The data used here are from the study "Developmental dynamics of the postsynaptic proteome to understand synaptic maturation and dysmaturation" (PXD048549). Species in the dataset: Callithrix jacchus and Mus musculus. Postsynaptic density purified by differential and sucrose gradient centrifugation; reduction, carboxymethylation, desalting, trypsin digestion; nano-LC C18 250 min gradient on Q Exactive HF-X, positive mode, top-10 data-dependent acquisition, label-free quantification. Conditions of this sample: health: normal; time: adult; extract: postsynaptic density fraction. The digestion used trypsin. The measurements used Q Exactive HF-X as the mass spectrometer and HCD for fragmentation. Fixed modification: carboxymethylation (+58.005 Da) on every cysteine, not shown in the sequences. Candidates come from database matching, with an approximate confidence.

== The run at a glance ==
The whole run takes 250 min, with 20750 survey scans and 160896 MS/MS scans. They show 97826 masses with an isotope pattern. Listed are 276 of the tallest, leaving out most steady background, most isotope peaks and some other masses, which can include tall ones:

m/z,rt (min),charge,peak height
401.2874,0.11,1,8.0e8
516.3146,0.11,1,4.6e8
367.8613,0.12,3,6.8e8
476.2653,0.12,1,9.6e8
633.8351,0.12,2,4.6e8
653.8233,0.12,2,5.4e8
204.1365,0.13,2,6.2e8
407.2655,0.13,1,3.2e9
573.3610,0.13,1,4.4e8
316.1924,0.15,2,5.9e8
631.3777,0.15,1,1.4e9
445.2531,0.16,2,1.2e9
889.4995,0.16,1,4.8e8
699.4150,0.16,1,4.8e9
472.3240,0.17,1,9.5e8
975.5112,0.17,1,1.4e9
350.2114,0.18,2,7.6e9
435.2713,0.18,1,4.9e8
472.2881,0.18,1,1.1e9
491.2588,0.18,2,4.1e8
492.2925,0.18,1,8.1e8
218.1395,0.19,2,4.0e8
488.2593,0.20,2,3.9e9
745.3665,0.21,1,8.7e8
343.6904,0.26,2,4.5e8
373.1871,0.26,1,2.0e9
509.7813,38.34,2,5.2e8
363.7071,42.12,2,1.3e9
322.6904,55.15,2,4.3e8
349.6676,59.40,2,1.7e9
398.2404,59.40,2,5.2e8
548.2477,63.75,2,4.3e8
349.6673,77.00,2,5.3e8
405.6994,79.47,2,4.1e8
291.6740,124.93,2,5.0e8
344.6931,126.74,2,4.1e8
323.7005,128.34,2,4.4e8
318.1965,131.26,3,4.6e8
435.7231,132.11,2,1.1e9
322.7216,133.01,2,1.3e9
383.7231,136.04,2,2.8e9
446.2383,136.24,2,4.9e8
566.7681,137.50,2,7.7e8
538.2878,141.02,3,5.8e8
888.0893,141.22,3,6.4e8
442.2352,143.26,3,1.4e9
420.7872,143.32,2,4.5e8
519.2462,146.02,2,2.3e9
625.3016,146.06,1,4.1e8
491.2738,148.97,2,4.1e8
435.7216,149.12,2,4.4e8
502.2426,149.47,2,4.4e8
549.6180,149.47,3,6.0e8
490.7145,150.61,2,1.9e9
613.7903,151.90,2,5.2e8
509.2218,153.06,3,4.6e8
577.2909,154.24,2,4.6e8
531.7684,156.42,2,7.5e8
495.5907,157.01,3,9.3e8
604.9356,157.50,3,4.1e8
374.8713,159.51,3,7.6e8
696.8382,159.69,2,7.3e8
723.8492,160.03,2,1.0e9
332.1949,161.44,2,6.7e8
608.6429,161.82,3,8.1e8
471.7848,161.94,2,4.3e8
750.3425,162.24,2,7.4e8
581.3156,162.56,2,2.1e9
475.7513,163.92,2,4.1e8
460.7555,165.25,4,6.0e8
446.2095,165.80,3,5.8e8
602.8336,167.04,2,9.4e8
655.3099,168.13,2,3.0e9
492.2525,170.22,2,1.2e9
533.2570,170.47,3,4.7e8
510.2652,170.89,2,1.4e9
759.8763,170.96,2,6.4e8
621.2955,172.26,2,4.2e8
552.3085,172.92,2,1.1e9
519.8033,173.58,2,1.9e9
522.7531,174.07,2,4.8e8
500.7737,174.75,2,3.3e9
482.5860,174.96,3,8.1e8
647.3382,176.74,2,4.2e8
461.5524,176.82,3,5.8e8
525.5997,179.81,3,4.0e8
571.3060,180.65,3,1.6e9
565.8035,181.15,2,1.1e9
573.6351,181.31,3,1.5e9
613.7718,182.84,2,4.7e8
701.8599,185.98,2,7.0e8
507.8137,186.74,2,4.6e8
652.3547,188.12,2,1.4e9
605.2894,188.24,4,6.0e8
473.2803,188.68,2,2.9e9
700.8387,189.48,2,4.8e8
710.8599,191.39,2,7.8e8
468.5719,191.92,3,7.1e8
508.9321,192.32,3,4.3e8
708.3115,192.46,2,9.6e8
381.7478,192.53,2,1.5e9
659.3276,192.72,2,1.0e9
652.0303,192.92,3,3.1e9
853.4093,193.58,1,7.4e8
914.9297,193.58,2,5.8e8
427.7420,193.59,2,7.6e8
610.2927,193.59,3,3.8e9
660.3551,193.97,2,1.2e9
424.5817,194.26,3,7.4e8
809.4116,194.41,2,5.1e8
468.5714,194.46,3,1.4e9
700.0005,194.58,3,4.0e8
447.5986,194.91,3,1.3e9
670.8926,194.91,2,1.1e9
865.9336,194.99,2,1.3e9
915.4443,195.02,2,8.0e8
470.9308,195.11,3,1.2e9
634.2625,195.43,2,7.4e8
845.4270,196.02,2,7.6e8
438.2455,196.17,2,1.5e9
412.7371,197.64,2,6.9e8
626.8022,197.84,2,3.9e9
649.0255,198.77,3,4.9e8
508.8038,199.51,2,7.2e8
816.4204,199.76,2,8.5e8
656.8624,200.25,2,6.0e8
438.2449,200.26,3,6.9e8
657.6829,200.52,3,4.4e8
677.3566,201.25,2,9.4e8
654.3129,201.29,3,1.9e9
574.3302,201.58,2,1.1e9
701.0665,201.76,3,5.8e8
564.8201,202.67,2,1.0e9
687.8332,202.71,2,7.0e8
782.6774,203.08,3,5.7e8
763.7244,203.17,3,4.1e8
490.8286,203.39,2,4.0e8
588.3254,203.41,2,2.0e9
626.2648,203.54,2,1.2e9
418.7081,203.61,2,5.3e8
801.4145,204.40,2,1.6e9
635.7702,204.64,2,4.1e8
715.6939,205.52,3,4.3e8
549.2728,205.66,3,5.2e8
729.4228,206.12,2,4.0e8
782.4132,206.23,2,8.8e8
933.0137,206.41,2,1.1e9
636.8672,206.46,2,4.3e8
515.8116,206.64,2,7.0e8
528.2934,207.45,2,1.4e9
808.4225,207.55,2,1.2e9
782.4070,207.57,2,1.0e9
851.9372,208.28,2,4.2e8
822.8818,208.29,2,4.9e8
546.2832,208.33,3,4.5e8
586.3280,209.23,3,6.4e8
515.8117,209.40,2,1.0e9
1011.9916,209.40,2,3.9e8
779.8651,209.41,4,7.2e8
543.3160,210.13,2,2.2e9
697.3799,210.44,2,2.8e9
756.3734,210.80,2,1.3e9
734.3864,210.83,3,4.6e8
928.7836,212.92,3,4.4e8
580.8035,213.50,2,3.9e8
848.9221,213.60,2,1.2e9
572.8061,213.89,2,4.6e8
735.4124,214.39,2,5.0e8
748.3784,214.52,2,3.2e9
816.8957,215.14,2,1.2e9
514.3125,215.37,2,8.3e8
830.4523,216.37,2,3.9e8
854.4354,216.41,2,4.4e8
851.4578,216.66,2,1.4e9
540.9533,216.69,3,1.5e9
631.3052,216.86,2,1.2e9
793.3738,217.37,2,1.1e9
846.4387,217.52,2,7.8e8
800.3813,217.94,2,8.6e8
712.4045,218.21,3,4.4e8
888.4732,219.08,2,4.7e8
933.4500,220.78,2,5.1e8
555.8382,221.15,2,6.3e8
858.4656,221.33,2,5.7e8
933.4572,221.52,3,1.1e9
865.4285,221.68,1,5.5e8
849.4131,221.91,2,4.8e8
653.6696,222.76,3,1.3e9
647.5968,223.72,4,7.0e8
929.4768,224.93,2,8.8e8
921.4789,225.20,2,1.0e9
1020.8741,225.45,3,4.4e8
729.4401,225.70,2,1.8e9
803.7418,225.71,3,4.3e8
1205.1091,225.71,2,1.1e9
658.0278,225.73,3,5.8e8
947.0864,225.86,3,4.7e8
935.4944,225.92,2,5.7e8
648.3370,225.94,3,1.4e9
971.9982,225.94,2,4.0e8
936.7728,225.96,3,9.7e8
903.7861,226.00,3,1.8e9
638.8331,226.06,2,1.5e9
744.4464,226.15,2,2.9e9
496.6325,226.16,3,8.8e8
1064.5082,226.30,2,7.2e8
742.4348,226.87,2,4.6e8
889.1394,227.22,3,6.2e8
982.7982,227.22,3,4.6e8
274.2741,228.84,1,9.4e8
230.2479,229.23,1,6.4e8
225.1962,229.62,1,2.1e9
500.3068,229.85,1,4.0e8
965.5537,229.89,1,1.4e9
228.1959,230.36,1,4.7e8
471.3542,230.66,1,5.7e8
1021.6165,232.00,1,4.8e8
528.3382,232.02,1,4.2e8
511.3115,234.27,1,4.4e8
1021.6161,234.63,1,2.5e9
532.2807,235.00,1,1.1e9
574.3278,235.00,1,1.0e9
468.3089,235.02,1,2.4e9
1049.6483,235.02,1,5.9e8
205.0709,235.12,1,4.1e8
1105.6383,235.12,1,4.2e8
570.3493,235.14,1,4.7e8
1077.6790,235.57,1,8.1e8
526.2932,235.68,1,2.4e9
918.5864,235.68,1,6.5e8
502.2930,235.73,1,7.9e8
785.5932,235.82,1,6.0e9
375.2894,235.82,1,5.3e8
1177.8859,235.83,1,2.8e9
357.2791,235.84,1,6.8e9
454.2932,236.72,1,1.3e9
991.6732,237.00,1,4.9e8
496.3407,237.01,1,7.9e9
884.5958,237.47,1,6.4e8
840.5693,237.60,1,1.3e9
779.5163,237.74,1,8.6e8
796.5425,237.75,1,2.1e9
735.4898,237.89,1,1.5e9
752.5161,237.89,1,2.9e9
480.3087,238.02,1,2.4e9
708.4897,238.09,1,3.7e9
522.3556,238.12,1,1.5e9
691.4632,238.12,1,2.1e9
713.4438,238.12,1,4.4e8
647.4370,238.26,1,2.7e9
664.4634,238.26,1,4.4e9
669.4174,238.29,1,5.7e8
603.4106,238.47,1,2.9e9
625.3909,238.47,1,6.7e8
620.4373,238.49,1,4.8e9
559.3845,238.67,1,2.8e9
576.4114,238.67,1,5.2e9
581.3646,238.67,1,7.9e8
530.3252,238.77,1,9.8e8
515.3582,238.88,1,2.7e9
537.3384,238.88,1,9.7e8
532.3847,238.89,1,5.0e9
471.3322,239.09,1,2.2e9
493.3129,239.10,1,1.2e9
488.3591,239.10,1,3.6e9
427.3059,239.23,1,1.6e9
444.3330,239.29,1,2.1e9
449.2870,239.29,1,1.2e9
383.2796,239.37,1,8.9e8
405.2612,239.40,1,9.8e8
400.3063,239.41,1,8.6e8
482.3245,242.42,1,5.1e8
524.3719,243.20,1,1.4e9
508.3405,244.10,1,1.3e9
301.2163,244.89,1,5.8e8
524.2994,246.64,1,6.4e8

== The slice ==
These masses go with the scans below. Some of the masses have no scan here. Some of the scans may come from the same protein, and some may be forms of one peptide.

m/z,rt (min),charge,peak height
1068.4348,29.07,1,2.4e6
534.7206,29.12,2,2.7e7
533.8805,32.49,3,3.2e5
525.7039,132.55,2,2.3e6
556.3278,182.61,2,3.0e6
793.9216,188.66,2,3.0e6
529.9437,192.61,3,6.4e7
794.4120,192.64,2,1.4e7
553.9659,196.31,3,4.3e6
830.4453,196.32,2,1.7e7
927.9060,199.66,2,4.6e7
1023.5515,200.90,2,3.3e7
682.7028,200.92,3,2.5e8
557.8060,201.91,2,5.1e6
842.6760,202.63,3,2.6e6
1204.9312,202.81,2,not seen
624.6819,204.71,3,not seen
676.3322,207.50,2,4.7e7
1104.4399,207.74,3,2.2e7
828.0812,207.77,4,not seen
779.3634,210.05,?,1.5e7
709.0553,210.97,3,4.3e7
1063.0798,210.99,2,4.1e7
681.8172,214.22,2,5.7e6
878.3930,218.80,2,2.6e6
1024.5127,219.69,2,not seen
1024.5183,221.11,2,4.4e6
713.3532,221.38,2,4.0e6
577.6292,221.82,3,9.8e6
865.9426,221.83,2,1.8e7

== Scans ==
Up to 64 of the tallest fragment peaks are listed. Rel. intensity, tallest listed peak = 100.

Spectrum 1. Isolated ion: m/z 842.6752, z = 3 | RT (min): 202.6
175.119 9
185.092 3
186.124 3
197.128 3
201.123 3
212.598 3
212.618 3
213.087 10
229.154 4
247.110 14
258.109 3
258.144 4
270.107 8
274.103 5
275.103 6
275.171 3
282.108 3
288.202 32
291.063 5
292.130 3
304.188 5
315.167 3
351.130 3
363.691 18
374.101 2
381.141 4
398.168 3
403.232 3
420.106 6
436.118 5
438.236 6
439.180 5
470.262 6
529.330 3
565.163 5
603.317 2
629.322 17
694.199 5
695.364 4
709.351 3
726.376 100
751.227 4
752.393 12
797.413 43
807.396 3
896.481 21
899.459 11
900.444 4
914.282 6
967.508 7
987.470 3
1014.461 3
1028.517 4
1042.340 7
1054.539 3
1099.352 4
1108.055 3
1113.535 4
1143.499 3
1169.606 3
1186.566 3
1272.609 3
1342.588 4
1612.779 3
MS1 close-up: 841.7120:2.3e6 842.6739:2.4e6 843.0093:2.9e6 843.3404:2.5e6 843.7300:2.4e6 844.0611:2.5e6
Peak identities:
m/z 175.119: y1
m/z 185.092: int(PD-CO)
m/z 213.087: int(PD)
m/z 247.110: a2
m/z 258.144: int(SAV)
m/z 270.107: int(GPD)
m/z 275.103: b2
m/z 288.202: y2
m/z 291.063: int(CE)
m/z 292.130: int(YQ)
m/z 315.167: y5++
m/z 363.691: y6++
m/z 374.101: int(PDC)
m/z 398.168: int(QGPD)
m/z 403.232: y3
m/z 420.106: int(CEE)
m/z 436.118: b3
m/z 439.180: int(PPED)
m/z 565.163: b4
m/z 629.322: y5
m/z 694.199: b5
m/z 709.351: y6-NH3
m/z 726.376: y6
m/z 751.227: b6
m/z 797.413: y7
m/z 896.481: y8
m/z 914.282: b7
m/z 967.508: y9
m/z 1042.340: b8
m/z 1054.539: y10
m/z 1099.352: b9
Possible identities:
1. CICEEGYQGPDCSAVAPPEDLR [99%]

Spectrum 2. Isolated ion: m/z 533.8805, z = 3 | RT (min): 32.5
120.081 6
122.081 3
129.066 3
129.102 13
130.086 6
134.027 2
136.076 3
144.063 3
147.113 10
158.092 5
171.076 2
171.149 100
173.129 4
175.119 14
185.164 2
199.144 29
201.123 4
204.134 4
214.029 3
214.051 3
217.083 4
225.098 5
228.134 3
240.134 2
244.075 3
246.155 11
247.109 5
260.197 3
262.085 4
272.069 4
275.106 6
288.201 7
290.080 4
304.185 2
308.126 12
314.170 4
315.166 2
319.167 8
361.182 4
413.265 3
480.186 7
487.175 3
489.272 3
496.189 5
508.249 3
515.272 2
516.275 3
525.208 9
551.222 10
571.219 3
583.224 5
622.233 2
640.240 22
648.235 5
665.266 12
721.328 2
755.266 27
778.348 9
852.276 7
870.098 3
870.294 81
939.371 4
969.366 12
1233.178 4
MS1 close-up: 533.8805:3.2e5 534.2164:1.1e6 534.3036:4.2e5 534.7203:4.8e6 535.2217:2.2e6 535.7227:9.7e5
Peak identities:
m/z 134.027: a1
m/z 158.092: y1-NH3
m/z 175.119: y1
m/z 480.186: y4
m/z 525.208: b8++
m/z 551.222: y5
m/z 648.235: y6-NH3
m/z 665.266: y6
m/z 778.348: y7
m/z 939.371: y8
Possible identities:
1. CSQRQCLNACSGR [99%]

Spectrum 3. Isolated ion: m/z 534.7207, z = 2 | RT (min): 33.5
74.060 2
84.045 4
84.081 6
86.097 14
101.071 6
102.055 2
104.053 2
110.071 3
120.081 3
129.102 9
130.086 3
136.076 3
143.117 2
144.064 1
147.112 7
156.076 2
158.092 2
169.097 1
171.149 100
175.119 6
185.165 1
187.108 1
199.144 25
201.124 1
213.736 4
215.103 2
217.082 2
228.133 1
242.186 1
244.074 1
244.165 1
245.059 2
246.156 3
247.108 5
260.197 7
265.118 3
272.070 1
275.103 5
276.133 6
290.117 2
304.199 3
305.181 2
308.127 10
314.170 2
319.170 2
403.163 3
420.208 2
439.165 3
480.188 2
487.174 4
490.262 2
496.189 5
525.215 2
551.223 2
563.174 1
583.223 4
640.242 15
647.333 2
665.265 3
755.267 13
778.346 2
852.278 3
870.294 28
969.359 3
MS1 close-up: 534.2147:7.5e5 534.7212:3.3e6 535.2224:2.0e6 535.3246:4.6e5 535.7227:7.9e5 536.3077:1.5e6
Peak identities:
m/z 84.045: immonium Q-NH3
m/z 86.097: immonium L/I
m/z 101.071: a1
m/z 158.092: y1-NH3
m/z 175.119: y1
m/z 272.070: b2-H2O
m/z 319.170: y3
m/z 403.163: b3
m/z 480.188: y4
m/z 525.215: parent-H2O++
m/z 551.223: y5
m/z 665.265: y6
m/z 778.346: y7
Possible identities:
1. QCLNACSGR picked at isotope +1 [90%]

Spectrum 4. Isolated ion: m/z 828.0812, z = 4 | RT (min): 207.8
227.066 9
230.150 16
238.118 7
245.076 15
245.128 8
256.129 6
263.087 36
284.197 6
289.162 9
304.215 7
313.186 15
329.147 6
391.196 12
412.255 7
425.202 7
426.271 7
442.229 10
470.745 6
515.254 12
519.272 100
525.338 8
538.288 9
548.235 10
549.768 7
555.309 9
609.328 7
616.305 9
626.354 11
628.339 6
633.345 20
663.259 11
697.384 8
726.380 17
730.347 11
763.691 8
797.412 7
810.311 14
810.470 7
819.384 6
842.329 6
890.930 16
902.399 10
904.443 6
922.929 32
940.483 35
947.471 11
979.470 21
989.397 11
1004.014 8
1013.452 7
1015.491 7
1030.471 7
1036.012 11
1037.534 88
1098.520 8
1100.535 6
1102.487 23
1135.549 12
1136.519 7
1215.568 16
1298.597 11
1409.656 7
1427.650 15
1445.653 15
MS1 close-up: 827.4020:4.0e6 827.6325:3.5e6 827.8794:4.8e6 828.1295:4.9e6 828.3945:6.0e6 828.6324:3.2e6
Peak identities:
m/z 515.254: y4-NH3
m/z 519.272: y10-NH3++
m/z 726.380: y6
m/z 797.412: y7
m/z 1037.534: y10-NH3
m/z 1215.568: y11
m/z 1409.656: y13-H2O
m/z 1427.650: y13
Possible identities:
1. GHCEEGLCICEEGYQGPDCSAVAPPEDLR [60%]

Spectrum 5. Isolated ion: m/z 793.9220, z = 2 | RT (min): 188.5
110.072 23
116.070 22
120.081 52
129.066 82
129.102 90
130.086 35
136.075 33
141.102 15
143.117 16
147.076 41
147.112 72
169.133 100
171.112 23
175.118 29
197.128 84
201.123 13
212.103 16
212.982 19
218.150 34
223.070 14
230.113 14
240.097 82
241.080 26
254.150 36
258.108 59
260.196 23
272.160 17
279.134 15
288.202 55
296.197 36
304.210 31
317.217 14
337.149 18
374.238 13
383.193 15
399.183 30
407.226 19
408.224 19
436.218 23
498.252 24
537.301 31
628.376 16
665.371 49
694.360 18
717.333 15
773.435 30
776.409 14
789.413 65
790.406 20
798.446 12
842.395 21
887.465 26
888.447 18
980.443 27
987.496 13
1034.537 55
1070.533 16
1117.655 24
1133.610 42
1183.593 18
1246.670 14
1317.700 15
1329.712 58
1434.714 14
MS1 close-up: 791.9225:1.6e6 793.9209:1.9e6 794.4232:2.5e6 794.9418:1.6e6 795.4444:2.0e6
Peak identities:
m/z 110.072: immonium H
m/z 120.081: immonium F
m/z 129.102: y1-H2O
m/z 130.086: y1-NH3
m/z 136.075: immonium Y
m/z 147.112: y1
m/z 230.113: a2
m/z 240.097: b2-H2O
m/z 241.080: b2-NH3
m/z 258.108: b2
m/z 260.196: y2
m/z 296.197: int(PVV)
m/z 337.149: b3-H2O
m/z 374.238: y3
m/z 436.218: b4-H2O
m/z 537.301: y4
m/z 665.371: y11++
m/z 773.435: y6
m/z 887.465: y7
m/z 1034.537: y8
m/z 1133.610: y9
m/z 1329.712: y11
Possible identities:
1. EQPVVFNHVYNIK [99%]

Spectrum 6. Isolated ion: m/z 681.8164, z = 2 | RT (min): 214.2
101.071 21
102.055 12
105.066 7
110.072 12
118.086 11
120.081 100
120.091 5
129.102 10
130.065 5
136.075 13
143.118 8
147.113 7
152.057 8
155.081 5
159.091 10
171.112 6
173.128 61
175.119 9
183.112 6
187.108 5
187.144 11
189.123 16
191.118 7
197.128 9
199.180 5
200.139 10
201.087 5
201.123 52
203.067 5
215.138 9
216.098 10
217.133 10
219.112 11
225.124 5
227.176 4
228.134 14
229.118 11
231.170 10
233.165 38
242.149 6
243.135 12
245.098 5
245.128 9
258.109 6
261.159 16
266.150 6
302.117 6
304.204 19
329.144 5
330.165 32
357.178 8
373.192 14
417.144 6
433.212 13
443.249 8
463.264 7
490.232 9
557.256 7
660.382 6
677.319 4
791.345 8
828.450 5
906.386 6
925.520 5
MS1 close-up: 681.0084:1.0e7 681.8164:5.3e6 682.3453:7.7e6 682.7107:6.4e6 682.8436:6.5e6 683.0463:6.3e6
Peak identities:
m/z 102.055: immonium E
m/z 118.086: y1
m/z 159.091: immonium W
m/z 171.112: y2-H2O
m/z 173.128: a2
m/z 183.112: b2-H2O
m/z 189.123: y2
m/z 201.123: b2
m/z 302.117: int(GPM[+15.9949])
m/z 330.165: b3
m/z 417.144: int(DGPM[+15.9949])
m/z 433.212: y4
m/z 443.249: b4
m/z 490.232: y5
m/z 791.345: y7
Possible identities:
1. SIELEWDGPM[+15.9949]AV [99%]

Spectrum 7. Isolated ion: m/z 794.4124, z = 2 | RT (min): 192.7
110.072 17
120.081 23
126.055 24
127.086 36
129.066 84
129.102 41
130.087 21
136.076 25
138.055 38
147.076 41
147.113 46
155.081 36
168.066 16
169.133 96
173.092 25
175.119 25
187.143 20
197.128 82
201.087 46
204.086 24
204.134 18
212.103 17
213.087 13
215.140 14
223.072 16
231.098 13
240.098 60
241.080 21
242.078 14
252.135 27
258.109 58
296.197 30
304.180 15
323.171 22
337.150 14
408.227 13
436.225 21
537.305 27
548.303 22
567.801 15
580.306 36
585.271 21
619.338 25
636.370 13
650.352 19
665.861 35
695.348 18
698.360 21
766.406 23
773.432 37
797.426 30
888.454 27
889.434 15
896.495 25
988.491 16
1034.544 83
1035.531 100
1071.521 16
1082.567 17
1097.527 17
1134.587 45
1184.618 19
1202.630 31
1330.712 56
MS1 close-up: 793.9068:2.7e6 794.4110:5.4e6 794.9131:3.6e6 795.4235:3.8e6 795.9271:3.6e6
Compared with scan 5, this peptide measures about 0.98 Da heavier. The peaks in common include that scan's b2, y1, y4 and y6. Shifted by that mass, divided by the ion's charge: scan 5's y7 to 888.454, y8 to 1035.531, y9 to 1134.587, y11 to 1330.712, y11++ to 665.861.
Peak identities:
m/z 110.072: immonium H
m/z 120.081: immonium F
m/z 129.102: y1-H2O
m/z 130.087: y1-NH3
m/z 136.076: immonium Y
m/z 147.113: y1
m/z 240.098: b2-H2O
m/z 241.080: b2-NH3
m/z 258.109: b2
m/z 296.197: int(PVV)
m/z 337.150: b3-H2O
m/z 436.225: b4-H2O
m/z 537.305: y4
m/z 567.801: y9++
m/z 619.338: y5-NH3
m/z 636.370: y5
m/z 665.861: y11++
m/z 695.348: int(PVVFN[+0.9840]H)
m/z 773.432: y6
m/z 888.454: y7
m/z 1035.531: y8
m/z 1134.587: y9
m/z 1330.712: y11
Possible identities:
1. EQPVVFN[+0.9840]HVYNIK [99%]

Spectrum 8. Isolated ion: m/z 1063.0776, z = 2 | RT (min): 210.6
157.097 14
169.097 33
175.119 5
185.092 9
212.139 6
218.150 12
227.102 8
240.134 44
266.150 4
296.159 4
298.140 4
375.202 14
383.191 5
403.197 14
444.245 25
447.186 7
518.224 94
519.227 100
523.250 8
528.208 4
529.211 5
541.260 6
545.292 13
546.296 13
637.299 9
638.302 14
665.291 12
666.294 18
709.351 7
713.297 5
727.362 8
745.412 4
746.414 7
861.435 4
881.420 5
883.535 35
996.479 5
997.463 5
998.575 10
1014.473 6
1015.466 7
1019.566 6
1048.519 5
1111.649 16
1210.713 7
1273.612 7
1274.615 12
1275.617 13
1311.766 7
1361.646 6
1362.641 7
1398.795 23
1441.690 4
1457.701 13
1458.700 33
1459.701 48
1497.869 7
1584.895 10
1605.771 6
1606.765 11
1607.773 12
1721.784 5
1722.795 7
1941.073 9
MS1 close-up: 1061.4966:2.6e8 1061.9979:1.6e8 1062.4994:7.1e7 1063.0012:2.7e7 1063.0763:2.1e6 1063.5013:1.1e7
Peak identities:
m/z 157.097: a2
m/z 175.119: y1
m/z 185.092: b2
m/z 296.159: int(PPT)
m/z 383.191: b4
m/z 523.250: b6-H2O
m/z 541.260: b6
m/z 709.351: b8-H2O
m/z 727.362: b8
m/z 883.535: y8
m/z 1019.566: y20++
m/z 1111.649: y10
m/z 1210.713: y11
m/z 1311.766: y12
m/z 1398.795: y13
m/z 1497.869: y14
m/z 1584.895: y15
m/z 1607.773: b17-H2O
m/z 1941.073: y19
Possible identities:
1. SPPTSASVSTVIDGPTQILVR [99%]

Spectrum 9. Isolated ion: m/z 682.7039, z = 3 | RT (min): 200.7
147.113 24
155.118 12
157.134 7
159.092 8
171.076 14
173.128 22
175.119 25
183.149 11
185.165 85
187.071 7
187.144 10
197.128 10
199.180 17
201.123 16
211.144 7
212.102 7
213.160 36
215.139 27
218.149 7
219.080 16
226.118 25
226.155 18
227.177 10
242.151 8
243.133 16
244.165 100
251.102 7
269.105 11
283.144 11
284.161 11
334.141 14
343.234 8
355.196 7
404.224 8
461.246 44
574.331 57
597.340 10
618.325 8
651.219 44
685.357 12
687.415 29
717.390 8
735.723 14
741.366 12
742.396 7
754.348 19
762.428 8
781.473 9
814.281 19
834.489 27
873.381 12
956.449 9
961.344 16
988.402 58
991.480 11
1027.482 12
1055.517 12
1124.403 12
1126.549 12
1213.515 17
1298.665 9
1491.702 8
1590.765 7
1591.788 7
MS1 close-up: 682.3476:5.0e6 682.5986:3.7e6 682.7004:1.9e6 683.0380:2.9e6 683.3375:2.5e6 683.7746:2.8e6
Peak identities:
m/z 147.113: y1
m/z 185.165: a2
m/z 213.160: b2
m/z 226.155: y2-H2O
m/z 242.151: int(LAG)
m/z 244.165: y2
m/z 343.234: y3
m/z 685.357: y12++
m/z 1298.665: y11
m/z 1491.702: b13
m/z 1590.765: b14
Possible identities:
1. LVYSTLAGEQYHEVLVPK [90%]

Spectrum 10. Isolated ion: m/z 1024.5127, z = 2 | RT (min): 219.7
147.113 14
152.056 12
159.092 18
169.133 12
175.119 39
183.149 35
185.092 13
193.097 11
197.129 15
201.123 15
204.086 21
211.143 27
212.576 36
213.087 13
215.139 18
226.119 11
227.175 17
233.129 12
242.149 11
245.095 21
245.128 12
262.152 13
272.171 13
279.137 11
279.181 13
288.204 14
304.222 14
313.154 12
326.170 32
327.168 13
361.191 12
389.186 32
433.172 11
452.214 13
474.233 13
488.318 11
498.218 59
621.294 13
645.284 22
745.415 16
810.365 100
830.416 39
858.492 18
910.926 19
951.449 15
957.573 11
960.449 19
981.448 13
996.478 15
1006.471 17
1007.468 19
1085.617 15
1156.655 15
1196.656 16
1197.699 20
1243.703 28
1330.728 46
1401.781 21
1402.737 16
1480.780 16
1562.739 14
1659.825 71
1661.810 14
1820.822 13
Peak identities:
m/z 175.119: y1
m/z 211.143: b2-NH3
m/z 245.128: y2-NH3
m/z 262.152: y2
m/z 361.191: a3
m/z 389.186: b3
m/z 488.318: y4
m/z 745.415: y6
m/z 830.416: y15++
m/z 858.492: y7
m/z 910.926: y16++
m/z 951.449: y17-H2O++
m/z 957.573: y8
m/z 960.449: y17++
m/z 1085.617: y9
m/z 1156.655: y10
m/z 1243.703: y11
m/z 1330.728: y12
m/z 1401.781: y13
m/z 1659.825: y15
m/z 1820.822: y16
Possible identities:
1. KVCPCASSAQVLQELLSR [99%]

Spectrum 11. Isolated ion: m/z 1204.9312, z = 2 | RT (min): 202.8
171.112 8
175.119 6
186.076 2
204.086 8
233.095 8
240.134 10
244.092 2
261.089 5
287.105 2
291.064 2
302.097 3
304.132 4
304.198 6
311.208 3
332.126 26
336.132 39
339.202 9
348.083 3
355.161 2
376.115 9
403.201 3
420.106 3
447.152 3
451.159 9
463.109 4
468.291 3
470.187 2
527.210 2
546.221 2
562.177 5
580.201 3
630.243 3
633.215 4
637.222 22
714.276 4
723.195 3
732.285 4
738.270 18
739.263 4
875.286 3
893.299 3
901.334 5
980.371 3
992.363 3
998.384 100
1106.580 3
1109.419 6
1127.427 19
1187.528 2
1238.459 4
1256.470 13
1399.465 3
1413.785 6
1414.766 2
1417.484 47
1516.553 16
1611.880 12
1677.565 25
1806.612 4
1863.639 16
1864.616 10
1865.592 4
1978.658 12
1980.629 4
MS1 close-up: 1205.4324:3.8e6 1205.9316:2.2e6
Peak identities:
m/z 171.112: b2
m/z 175.119: y1
m/z 233.095: int(CV-CO)
m/z 261.089: int(CV)
m/z 291.064: int(EC)
m/z 302.097: int(DGE)
m/z 304.132: a3
m/z 332.126: b3
m/z 336.132: y2
m/z 348.083: int(GEC)
m/z 376.115: int(CVD)
m/z 420.106: int(CEE)
m/z 447.152: int(GECV)
m/z 451.159: y3
m/z 463.109: int(DGEC)
m/z 546.221: b5
m/z 580.201: y4
m/z 637.222: y5
m/z 714.276: b7-H2O
m/z 732.285: b7
m/z 738.270: y6
m/z 875.286: b8-H2O
m/z 893.299: b8
m/z 901.334: y7
m/z 980.371: y8-H2O
m/z 992.363: b9
m/z 998.384: y8
m/z 1109.419: y9-H2O
m/z 1127.427: y9
m/z 1238.459: y10-H2O
m/z 1256.470: y10
m/z 1399.465: y11-H2O
m/z 1417.484: y11
m/z 1516.553: y12
m/z 1677.565: y13
m/z 1806.612: y14
m/z 1863.639: y15
m/z 1978.658: y16
Possible identities:
1. GLCVDGECVCEEPYTGEDCR [99%]

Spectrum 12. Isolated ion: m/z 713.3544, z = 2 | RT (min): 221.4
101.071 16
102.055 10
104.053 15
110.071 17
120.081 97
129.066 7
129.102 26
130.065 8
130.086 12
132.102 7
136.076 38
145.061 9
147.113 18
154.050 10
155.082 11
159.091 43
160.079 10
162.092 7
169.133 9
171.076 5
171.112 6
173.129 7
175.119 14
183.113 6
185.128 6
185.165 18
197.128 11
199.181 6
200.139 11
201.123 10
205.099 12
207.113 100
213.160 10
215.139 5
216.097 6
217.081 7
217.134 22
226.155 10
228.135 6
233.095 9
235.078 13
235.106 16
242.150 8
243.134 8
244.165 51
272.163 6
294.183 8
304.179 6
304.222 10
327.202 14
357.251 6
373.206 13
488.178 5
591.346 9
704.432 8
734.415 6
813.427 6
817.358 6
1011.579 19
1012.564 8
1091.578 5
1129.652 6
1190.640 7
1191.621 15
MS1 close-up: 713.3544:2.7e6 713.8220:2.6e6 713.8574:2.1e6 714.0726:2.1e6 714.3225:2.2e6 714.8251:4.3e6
Peak identities:
m/z 102.055: immonium E
m/z 120.081: immonium F
m/z 129.102: y1-H2O
m/z 130.086: y1-NH3
m/z 147.113: y1
m/z 159.091: immonium W
m/z 173.129: int(IS-CO)
m/z 183.113: int(IS-H2O)
m/z 201.123: int(IS)
m/z 207.113: a2
m/z 215.139: int(EI-CO)
m/z 226.155: y2-H2O
m/z 235.106: b2
m/z 243.134: int(EI)
m/z 244.165: y2
m/z 357.251: y3
m/z 488.178: int(DGWE)
m/z 591.346: y5
m/z 704.432: y6
m/z 817.358: b7-H2O
m/z 1191.621: y10
Possible identities:
1. SFDGWEISFIPK [99%]

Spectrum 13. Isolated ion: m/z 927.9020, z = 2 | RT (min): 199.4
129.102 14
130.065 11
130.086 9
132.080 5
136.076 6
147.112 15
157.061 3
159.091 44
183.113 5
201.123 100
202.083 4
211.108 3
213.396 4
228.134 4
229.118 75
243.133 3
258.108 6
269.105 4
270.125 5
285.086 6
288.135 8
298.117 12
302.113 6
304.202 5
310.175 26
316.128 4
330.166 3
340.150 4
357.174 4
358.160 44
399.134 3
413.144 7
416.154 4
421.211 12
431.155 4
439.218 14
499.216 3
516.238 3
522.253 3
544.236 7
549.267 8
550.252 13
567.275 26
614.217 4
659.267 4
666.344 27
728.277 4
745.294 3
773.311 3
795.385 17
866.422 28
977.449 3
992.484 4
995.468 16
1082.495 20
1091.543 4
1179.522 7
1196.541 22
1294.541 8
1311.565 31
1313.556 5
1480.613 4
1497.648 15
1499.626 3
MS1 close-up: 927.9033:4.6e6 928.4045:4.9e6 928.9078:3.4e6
Peak identities:
m/z 129.102: y1-H2O
m/z 130.086: y1-NH3
m/z 136.076: immonium Y
m/z 147.112: y1
m/z 159.091: immonium W
m/z 201.123: a2
m/z 202.083: int(NS)
m/z 211.108: b2-H2O
m/z 228.134: int(VQ)
m/z 229.118: b2
m/z 243.133: int(LE)
m/z 258.108: int(QE)
m/z 288.135: int(EW-CO)
m/z 298.117: int(EW-H2O)
m/z 302.113: int(WD)
m/z 310.175: y2
m/z 316.128: int(EW)
m/z 330.166: a3
m/z 340.150: b3-H2O
m/z 357.174: int(EVQ)
m/z 358.160: b3
m/z 413.144: int(EWD-H2O)
m/z 416.154: int(WDN)
m/z 421.211: y3-H2O
m/z 431.155: int(EWD)
m/z 439.218: y3
m/z 544.236: b4
m/z 549.267: y4-H2O
m/z 550.252: y4-NH3
m/z 567.275: y4
m/z 659.267: b5
m/z 666.344: y5
m/z 773.311: b6
m/z 795.385: y6
m/z 866.422: y7
m/z 977.449: y8-H2O
m/z 995.468: y8
m/z 1082.495: y9
m/z 1179.522: y10-NH3
m/z 1196.541: y10
m/z 1294.541: y11-NH3
m/z 1311.565: y11
m/z 1480.613: y12-NH3
m/z 1497.648: y12
Possible identities:
1. DLEWDNSEAEVQEYK [99%]

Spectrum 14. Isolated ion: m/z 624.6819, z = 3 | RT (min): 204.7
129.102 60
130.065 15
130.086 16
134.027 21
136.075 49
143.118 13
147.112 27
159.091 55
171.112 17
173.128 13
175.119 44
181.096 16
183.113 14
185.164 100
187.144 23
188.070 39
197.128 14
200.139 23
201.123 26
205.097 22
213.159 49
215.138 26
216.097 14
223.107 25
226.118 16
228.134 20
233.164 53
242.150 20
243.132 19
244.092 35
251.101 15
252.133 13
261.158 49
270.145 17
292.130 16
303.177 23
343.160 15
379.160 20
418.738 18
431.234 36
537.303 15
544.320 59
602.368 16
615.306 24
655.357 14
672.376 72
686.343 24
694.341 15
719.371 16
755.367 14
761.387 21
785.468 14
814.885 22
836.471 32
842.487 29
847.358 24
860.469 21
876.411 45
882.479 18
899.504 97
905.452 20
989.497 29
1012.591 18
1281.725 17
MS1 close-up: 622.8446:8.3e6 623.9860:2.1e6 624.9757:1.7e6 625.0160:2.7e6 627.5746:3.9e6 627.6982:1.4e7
Peak identities:
m/z 136.075: immonium Y
m/z 175.119: y1
m/z 185.164: a2
m/z 213.159: b2
m/z 228.134: int(LGG)
m/z 242.150: int(ALG)
m/z 252.133: int(PTA-H2O)
m/z 270.145: int(PTA)
m/z 303.177: y2
m/z 379.160: int(SYQ)
m/z 431.234: y3
m/z 544.320: y4
m/z 655.357: y5-NH3
m/z 672.376: y5
m/z 785.468: y6
m/z 842.487: y7
m/z 882.479: y8-NH3
m/z 899.504: y8
m/z 1012.591: y9
m/z 1281.725: y12
Possible identities:
1. VISYQPTALGGLQLQQR [99%]

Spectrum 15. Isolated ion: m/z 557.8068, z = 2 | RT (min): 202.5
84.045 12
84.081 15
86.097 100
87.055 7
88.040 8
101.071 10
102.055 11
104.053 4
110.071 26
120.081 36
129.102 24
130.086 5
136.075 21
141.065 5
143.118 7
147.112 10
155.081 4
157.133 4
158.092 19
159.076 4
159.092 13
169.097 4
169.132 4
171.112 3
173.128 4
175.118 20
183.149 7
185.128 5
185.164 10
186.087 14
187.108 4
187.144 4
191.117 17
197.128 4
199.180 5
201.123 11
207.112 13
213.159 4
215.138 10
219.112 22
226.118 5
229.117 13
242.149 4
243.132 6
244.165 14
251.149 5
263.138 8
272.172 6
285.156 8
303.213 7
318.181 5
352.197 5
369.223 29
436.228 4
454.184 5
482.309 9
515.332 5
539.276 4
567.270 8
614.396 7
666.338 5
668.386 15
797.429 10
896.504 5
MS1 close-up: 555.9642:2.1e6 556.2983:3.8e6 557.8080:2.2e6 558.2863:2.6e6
Peak identities:
m/z 84.045: immonium E-H2O
m/z 86.097: immonium L/I
m/z 102.055: immonium E
m/z 120.081: immonium F
m/z 158.092: y1-NH3
m/z 159.092: immonium W
m/z 175.118: y1
m/z 191.117: a2
m/z 201.123: int(VE-CO)
m/z 219.112: b2
m/z 229.117: int(VE)
m/z 272.172: y2
m/z 318.181: b3
m/z 352.197: y3-NH3
m/z 369.223: y3
m/z 482.309: y4
m/z 668.386: y5
m/z 797.429: y6
m/z 896.504: y7
Possible identities:
1. AFVEWIPPR [99%]

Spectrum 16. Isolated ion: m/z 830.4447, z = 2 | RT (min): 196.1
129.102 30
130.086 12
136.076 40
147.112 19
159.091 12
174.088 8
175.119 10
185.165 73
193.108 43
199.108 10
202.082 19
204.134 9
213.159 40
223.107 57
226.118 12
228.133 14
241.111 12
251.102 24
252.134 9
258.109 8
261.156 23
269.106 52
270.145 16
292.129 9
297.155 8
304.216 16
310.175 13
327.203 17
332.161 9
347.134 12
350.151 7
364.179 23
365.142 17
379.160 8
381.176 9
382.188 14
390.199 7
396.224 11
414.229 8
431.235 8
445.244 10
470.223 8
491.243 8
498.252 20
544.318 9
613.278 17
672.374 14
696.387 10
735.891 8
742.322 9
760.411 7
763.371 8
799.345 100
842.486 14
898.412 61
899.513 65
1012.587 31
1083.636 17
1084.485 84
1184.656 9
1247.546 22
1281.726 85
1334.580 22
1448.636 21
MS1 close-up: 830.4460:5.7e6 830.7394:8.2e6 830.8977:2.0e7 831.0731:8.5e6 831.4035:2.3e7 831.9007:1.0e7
Against scan 14, the neutral mass is about 212.15 Da lighter. Shared peaks include that scan's y1, y3, y4, y5, y7, y8, y9 and y12.
Peak identities:
m/z 136.076: immonium Y
m/z 175.119: y1
m/z 223.107: a2
m/z 228.133: int(LGG)
m/z 251.102: b2
m/z 252.134: int(PTA-H2O)
m/z 270.145: int(PTA)
m/z 379.160: b3
m/z 431.235: y3
m/z 544.318: y4
m/z 672.374: y5
m/z 696.387: y13-H2O++
m/z 842.486: y7
m/z 899.513: y8
m/z 1012.587: y9
m/z 1083.636: y10
m/z 1281.726: y12
Possible identities:
1. SYQPTALGGLQLQQR [99%]

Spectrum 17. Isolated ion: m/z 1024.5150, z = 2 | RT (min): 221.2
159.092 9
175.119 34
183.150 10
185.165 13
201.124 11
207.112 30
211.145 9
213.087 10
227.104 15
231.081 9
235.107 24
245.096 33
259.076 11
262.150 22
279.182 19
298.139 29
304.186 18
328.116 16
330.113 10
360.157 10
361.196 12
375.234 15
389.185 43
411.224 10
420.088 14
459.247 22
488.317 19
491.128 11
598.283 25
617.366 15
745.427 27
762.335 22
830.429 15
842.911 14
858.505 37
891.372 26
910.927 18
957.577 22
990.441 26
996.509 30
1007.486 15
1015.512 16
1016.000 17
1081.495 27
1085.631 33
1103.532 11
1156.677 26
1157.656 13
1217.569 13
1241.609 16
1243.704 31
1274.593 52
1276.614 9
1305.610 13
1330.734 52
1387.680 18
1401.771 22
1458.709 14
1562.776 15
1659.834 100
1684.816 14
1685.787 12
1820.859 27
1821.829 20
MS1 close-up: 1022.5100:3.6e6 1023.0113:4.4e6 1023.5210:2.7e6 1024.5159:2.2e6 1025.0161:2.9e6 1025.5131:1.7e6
Same precursor as scan 10, but 2 min later. The peaks in common include that scan's y10, y11, y12, y13, y15, y15++, y16 and y16++.
Peak identities:
m/z 175.119: y1
m/z 201.124: int(LS)
m/z 211.145: b2-NH3
m/z 231.081: int(CP-CO)
m/z 259.076: int(CP)
m/z 262.150: y2
m/z 330.113: int(PCA)
m/z 361.196: a3
m/z 375.234: y3
m/z 389.185: b3
m/z 420.088: int(CPC)
m/z 488.317: y4
m/z 491.128: int(CPCA)
m/z 617.366: y5
m/z 745.427: y6
m/z 830.429: y15++
m/z 858.505: y7
m/z 910.927: y16++
m/z 957.577: y8
m/z 1015.512: parent-H2O++
m/z 1016.000: parent-NH3++
m/z 1085.631: y9
m/z 1156.677: y10
m/z 1243.704: y11
m/z 1330.734: y12
m/z 1401.771: y13
m/z 1562.776: y14
m/z 1659.834: y15
m/z 1820.859: y16
Possible identities:
1. KVCPCASSAQVLQELLSR [99%]

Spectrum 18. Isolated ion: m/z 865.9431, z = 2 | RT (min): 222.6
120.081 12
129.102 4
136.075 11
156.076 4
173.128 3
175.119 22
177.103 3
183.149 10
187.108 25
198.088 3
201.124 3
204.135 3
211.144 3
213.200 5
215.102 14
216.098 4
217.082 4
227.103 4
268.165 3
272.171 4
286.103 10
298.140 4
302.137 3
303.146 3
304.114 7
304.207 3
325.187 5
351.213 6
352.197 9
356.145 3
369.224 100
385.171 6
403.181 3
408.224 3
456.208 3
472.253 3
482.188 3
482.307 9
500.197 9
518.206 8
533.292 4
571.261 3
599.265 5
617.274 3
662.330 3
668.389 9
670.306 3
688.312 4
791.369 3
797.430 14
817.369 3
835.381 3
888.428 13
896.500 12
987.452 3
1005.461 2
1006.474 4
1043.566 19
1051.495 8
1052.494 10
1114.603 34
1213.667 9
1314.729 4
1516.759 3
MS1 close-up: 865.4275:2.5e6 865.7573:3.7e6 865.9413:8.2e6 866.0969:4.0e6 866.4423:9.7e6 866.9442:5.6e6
Against scan 15, this peptide measures about 616.27 Da heavier. Shared peaks include that scan's y1, y2, y3, y4, y5, y6 and y7. Shifted by that mass: scan 15's b2 to 835.381 (b8 here).
Peak identities:
m/z 120.081: immonium F
m/z 173.128: int(TV-CO)
m/z 175.119: y1
m/z 183.149: int(IP-CO)
m/z 187.108: a2
m/z 201.124: int(TV)
m/z 211.144: int(IP)
m/z 215.102: b2
m/z 217.082: int(DT)
m/z 272.171: y2
m/z 286.103: int(SDT-H2O)
m/z 302.137: b3
m/z 304.114: int(SDT)
m/z 351.213: y3-H2O
m/z 352.197: y3-NH3
m/z 369.224: y3
m/z 403.181: int(VSDT)
m/z 482.307: y4
m/z 500.197: b5-H2O
m/z 518.206: b5
m/z 599.265: b6-H2O
m/z 617.274: b6
m/z 668.389: y5
m/z 670.306: b7-H2O
m/z 688.312: b7
m/z 797.430: y6
m/z 817.369: b8-H2O
m/z 835.381: b8
m/z 896.500: y7
m/z 1043.566: y8
m/z 1114.603: y9
m/z 1213.667: y10
m/z 1314.729: y11
m/z 1516.759: y13
Possible identities:
1. DVSDTVAFVEWIPPR [99%]
Likely interfering peptide: GFGPIFEEQPINTIYPEESLEGK/3 at m/z 865.43, with y2 204.135, b5 472.253, y5 533.292, y6 662.330, y8 888.428, b9 1005.461, y9 1051.495

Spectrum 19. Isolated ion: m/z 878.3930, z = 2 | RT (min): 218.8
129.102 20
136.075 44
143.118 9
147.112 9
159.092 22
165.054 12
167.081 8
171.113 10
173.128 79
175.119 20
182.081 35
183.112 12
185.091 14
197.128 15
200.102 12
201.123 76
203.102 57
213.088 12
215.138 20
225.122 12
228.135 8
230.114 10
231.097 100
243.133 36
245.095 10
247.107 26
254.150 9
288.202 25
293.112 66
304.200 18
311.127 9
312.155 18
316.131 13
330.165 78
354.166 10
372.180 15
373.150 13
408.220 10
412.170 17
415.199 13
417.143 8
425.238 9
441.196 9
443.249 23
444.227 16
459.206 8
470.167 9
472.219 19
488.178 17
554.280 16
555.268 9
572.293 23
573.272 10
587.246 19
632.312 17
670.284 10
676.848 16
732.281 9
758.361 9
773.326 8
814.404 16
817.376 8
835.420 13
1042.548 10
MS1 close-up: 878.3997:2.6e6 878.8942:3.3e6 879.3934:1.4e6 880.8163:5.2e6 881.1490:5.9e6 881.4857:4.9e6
Relative to scan 6, this peptide measures about 393.15 Da heavier. Recurring here: that scan's b2, b3 and b4.
Peak identities:
m/z 136.075: immonium Y
m/z 143.118: int(AV-CO)
m/z 159.092: immonium W
m/z 171.113: int(AV)
m/z 173.128: a2
m/z 182.081: y1
m/z 183.112: b2-H2O
m/z 201.123: b2
m/z 203.102: int(TE-CO)
m/z 213.088: int(TE-H2O)
m/z 215.138: int(IE-CO)
m/z 225.122: int(IE-H2O)
m/z 231.097: int(TE)
m/z 243.133: int(IE)
m/z 245.095: int(PM[+15.9949])
m/z 293.112: y2-H2O
m/z 311.127: y2
m/z 312.155: b3-H2O
m/z 316.131: int(EW)
m/z 330.165: b3
m/z 373.150: int(GPM[+15.9949]A)
m/z 412.170: y3
m/z 415.199: int(PM[+15.9949]AV)
m/z 417.143: int(DGPM[+15.9949])
m/z 425.238: b4-H2O
m/z 443.249: b4
m/z 488.178: int(EWDG)
m/z 554.280: b5-H2O
m/z 572.293: b5
m/z 758.361: b6
Possible identities:
1. SIELEWDGPM[+15.9949]AVTEY [98%]

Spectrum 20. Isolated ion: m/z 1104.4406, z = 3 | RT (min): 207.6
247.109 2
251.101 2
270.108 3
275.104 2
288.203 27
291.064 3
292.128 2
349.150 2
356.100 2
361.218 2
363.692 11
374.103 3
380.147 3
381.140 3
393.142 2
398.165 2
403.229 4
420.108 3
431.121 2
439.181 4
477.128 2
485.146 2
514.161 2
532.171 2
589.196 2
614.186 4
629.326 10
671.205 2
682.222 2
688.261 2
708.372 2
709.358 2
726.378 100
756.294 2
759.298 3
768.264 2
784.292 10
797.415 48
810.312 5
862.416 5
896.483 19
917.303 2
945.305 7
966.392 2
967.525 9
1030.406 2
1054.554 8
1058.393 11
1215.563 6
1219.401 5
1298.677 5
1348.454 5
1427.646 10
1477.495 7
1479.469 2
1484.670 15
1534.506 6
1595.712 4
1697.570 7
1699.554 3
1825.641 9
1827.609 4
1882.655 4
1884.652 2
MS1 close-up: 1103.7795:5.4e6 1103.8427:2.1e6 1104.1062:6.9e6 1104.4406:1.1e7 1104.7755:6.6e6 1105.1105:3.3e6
Peak identities:
m/z 247.109: int(LC-CO)
m/z 270.108: int(GPD)
m/z 275.104: int(LC)
m/z 288.203: y2
m/z 291.064: int(CE)
m/z 292.128: int(YQ)
m/z 349.150: int(GYQ)
m/z 356.100: b3
m/z 363.692: y6++
m/z 374.103: int(PDC)
m/z 398.165: int(QGPD)
m/z 403.229: y3
m/z 420.108: int(CEE)
m/z 431.121: int(GPDC)
m/z 439.181: int(PPED)
m/z 477.128: int(CEEG)
m/z 485.146: b4
m/z 532.171: int(PDCSA)
m/z 614.186: b5
m/z 629.326: y5
m/z 671.205: b6
m/z 708.372: y6-H2O
m/z 709.358: y6-NH3
m/z 726.378: y6
m/z 756.294: a7
m/z 784.292: b7
m/z 797.415: y7
m/z 896.483: y8
m/z 945.305: b8
m/z 967.525: y9
m/z 1054.554: y10
m/z 1058.393: b9
m/z 1215.563: y11
m/z 1219.401: b10
m/z 1348.454: b11
m/z 1427.646: y13
m/z 1477.495: b12
m/z 1484.670: y14
m/z 1534.506: b13
m/z 1595.712: y15-NH3
m/z 1697.570: b14
m/z 1825.641: b15
m/z 1882.655: b16
Possible identities:
1. GHCEEGLCICEEGYQGPDCSAVAPPEDLR picked at isotope +2 [99%]

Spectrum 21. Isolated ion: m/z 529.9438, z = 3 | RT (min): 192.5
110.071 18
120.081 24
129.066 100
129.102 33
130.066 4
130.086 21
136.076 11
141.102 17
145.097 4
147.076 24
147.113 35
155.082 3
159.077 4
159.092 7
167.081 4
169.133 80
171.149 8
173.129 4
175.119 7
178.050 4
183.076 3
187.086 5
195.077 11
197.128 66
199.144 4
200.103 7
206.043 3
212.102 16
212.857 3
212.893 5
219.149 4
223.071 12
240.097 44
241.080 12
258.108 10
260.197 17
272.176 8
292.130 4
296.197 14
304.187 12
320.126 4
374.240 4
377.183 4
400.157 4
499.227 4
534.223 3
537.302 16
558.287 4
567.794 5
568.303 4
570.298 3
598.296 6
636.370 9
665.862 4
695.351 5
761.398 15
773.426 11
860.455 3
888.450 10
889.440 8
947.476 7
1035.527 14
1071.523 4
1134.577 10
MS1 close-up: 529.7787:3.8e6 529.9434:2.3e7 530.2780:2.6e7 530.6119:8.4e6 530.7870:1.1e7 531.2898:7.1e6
Same neutral mass as scan 7, in a different charge state and at about the same time. Recurring here: scan 7's y4, y5, y6, y7, y8, y9, y9++ and y11++.
Peak identities:
m/z 110.071: immonium H
m/z 120.081: immonium F
m/z 129.102: y1-H2O
m/z 130.086: y1-NH3
m/z 136.076: immonium Y
m/z 147.113: y1
m/z 240.097: b2-H2O
m/z 241.080: b2-NH3
m/z 258.108: b2
m/z 260.197: y2
m/z 296.197: int(PVV)
m/z 374.240: y3
m/z 377.183: int(VYN)
m/z 499.227: int(VFN[+0.9840]H)
m/z 537.302: y4
m/z 567.794: y9++
m/z 636.370: y5
m/z 665.862: y11++
m/z 695.351: int(PVVFN[+0.9840]H)
m/z 773.426: y6
m/z 888.450: y7
m/z 1035.527: y8
m/z 1134.577: y9
Possible identities:
1. EQPVVFN[+0.9840]HVYNIK [99%]

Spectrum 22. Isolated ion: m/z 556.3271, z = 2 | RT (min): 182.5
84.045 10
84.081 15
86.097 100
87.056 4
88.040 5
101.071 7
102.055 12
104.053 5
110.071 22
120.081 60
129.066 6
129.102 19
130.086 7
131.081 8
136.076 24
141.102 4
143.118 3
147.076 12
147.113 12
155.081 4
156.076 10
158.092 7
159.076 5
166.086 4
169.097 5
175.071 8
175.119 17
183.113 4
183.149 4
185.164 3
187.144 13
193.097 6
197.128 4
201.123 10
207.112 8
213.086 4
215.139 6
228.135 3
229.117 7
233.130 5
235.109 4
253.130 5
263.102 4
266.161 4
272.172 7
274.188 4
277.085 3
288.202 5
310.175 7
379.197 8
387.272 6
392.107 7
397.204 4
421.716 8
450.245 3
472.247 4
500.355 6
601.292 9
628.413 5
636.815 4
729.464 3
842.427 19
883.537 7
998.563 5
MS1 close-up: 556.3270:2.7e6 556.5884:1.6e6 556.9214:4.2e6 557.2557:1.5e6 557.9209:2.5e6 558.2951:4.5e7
Peak identities:
m/z 84.045: immonium Q-NH3
m/z 86.097: immonium L/I
m/z 88.040: immonium D
m/z 101.071: immonium Q
m/z 158.092: y1-NH3
m/z 175.119: y1
m/z 201.123: a2
m/z 229.117: b2
m/z 274.188: y2
m/z 387.272: y3
m/z 500.355: y4
m/z 628.413: y5
m/z 729.464: y6
m/z 883.537: y8
m/z 998.563: y9
Possible identities:
1. IDGPTQILVR [99%]

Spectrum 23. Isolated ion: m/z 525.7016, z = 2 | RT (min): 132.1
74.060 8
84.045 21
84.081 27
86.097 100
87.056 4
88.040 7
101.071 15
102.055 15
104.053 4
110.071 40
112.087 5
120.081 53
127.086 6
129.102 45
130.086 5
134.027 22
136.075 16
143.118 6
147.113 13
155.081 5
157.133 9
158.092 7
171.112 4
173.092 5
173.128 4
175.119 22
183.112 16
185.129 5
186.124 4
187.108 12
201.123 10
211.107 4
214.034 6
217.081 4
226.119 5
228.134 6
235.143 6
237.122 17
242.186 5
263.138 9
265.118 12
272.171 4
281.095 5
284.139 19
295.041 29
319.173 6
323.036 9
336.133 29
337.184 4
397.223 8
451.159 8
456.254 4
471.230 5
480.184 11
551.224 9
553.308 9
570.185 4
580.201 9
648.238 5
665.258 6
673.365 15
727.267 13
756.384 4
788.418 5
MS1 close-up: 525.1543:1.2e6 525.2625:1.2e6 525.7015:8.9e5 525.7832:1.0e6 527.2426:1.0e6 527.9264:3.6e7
Against scan 2, this peptide measures about 549.23 Da lighter. Shared peaks include that scan's y1, y4, y5 and y6.
Peak identities:
m/z 84.045: a1
m/z 86.097: immonium L/I
m/z 87.056: immonium N
m/z 101.071: immonium Q
m/z 112.087: immonium R-NH3
m/z 158.092: y1-NH3
m/z 175.119: y1
m/z 319.173: y3
m/z 480.184: y4
m/z 551.224: y5
m/z 648.238: y6-NH3
m/z 665.258: y6
Possible identities:
1. [-17.0265]-QCLNACSGR [99%]

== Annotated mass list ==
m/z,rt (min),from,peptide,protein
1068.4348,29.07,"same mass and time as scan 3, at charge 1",QCLNACSGR picked at isotope +1,TNR
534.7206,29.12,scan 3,QCLNACSGR picked at isotope +1,TNR
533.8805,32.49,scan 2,CSQRQCLNACSGR,TNR
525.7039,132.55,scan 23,[-17.0265]-QCLNACSGR,TNR
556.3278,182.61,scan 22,IDGPTQILVR,TNR
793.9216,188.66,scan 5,EQPVVFNHVYNIK,TNR
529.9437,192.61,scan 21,EQPVVFN[+0.9840]HVYNIK,TNR
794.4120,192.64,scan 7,EQPVVFN[+0.9840]HVYNIK,TNR
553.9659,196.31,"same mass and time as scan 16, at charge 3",SYQPTALGGLQLQQR,TNR
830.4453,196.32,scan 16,SYQPTALGGLQLQQR,TNR
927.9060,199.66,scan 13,DLEWDNSEAEVQEYK,TNR
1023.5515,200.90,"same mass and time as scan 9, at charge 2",LVYSTLAGEQYHEVLVPK,TNR
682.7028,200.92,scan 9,LVYSTLAGEQYHEVLVPK,TNR
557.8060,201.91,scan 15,AFVEWIPPR,TNR
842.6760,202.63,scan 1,CICEEGYQGPDCSAVAPPEDLR,TNR
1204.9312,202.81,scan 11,GLCVDGECVCEEPYTGEDCR,TNR
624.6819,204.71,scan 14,VISYQPTALGGLQLQQR,TNR
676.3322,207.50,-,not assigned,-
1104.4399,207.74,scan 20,GHCEEGLCICEEGYQGPDCSAVAPPEDLR picked at isotope +2,TNR
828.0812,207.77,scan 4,GHCEEGLCICEEGYQGPDCSAVAPPEDLR (uncertain),"TNR, if the peptide is right"
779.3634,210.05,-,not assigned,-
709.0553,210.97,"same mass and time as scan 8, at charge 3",SPPTSASVSTVIDGPTQILVR,TNR
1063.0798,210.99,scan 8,SPPTSASVSTVIDGPTQILVR,TNR
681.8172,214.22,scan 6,SIELEWDGPM[+15.9949]AV,TNR
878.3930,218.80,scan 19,SIELEWDGPM[+15.9949]AVTEY,TNR
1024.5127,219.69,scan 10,KVCPCASSAQVLQELLSR,TNR
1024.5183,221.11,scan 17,KVCPCASSAQVLQELLSR,TNR
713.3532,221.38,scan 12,SFDGWEISFIPK,TNR
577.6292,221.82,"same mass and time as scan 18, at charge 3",DVSDTVAFVEWIPPR,TNR
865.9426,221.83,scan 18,DVSDTVAFVEWIPPR,TNR

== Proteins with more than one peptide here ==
- Scans 1, 2, 3, 5, 6, 7, 8, 9, 10, 11, 12, 13, 14, 15, 16, 17, 18, 19, 20, 21, 22 and 23: 18 peptides of Tenascin-R (TNR, F7C5R7). These scans cover residues 60-72, 123-140, 243-262, 292-333, 341-372, 441-452, 493-528 and 611-643 of its 1358 residues. Scan 4 may belong here too.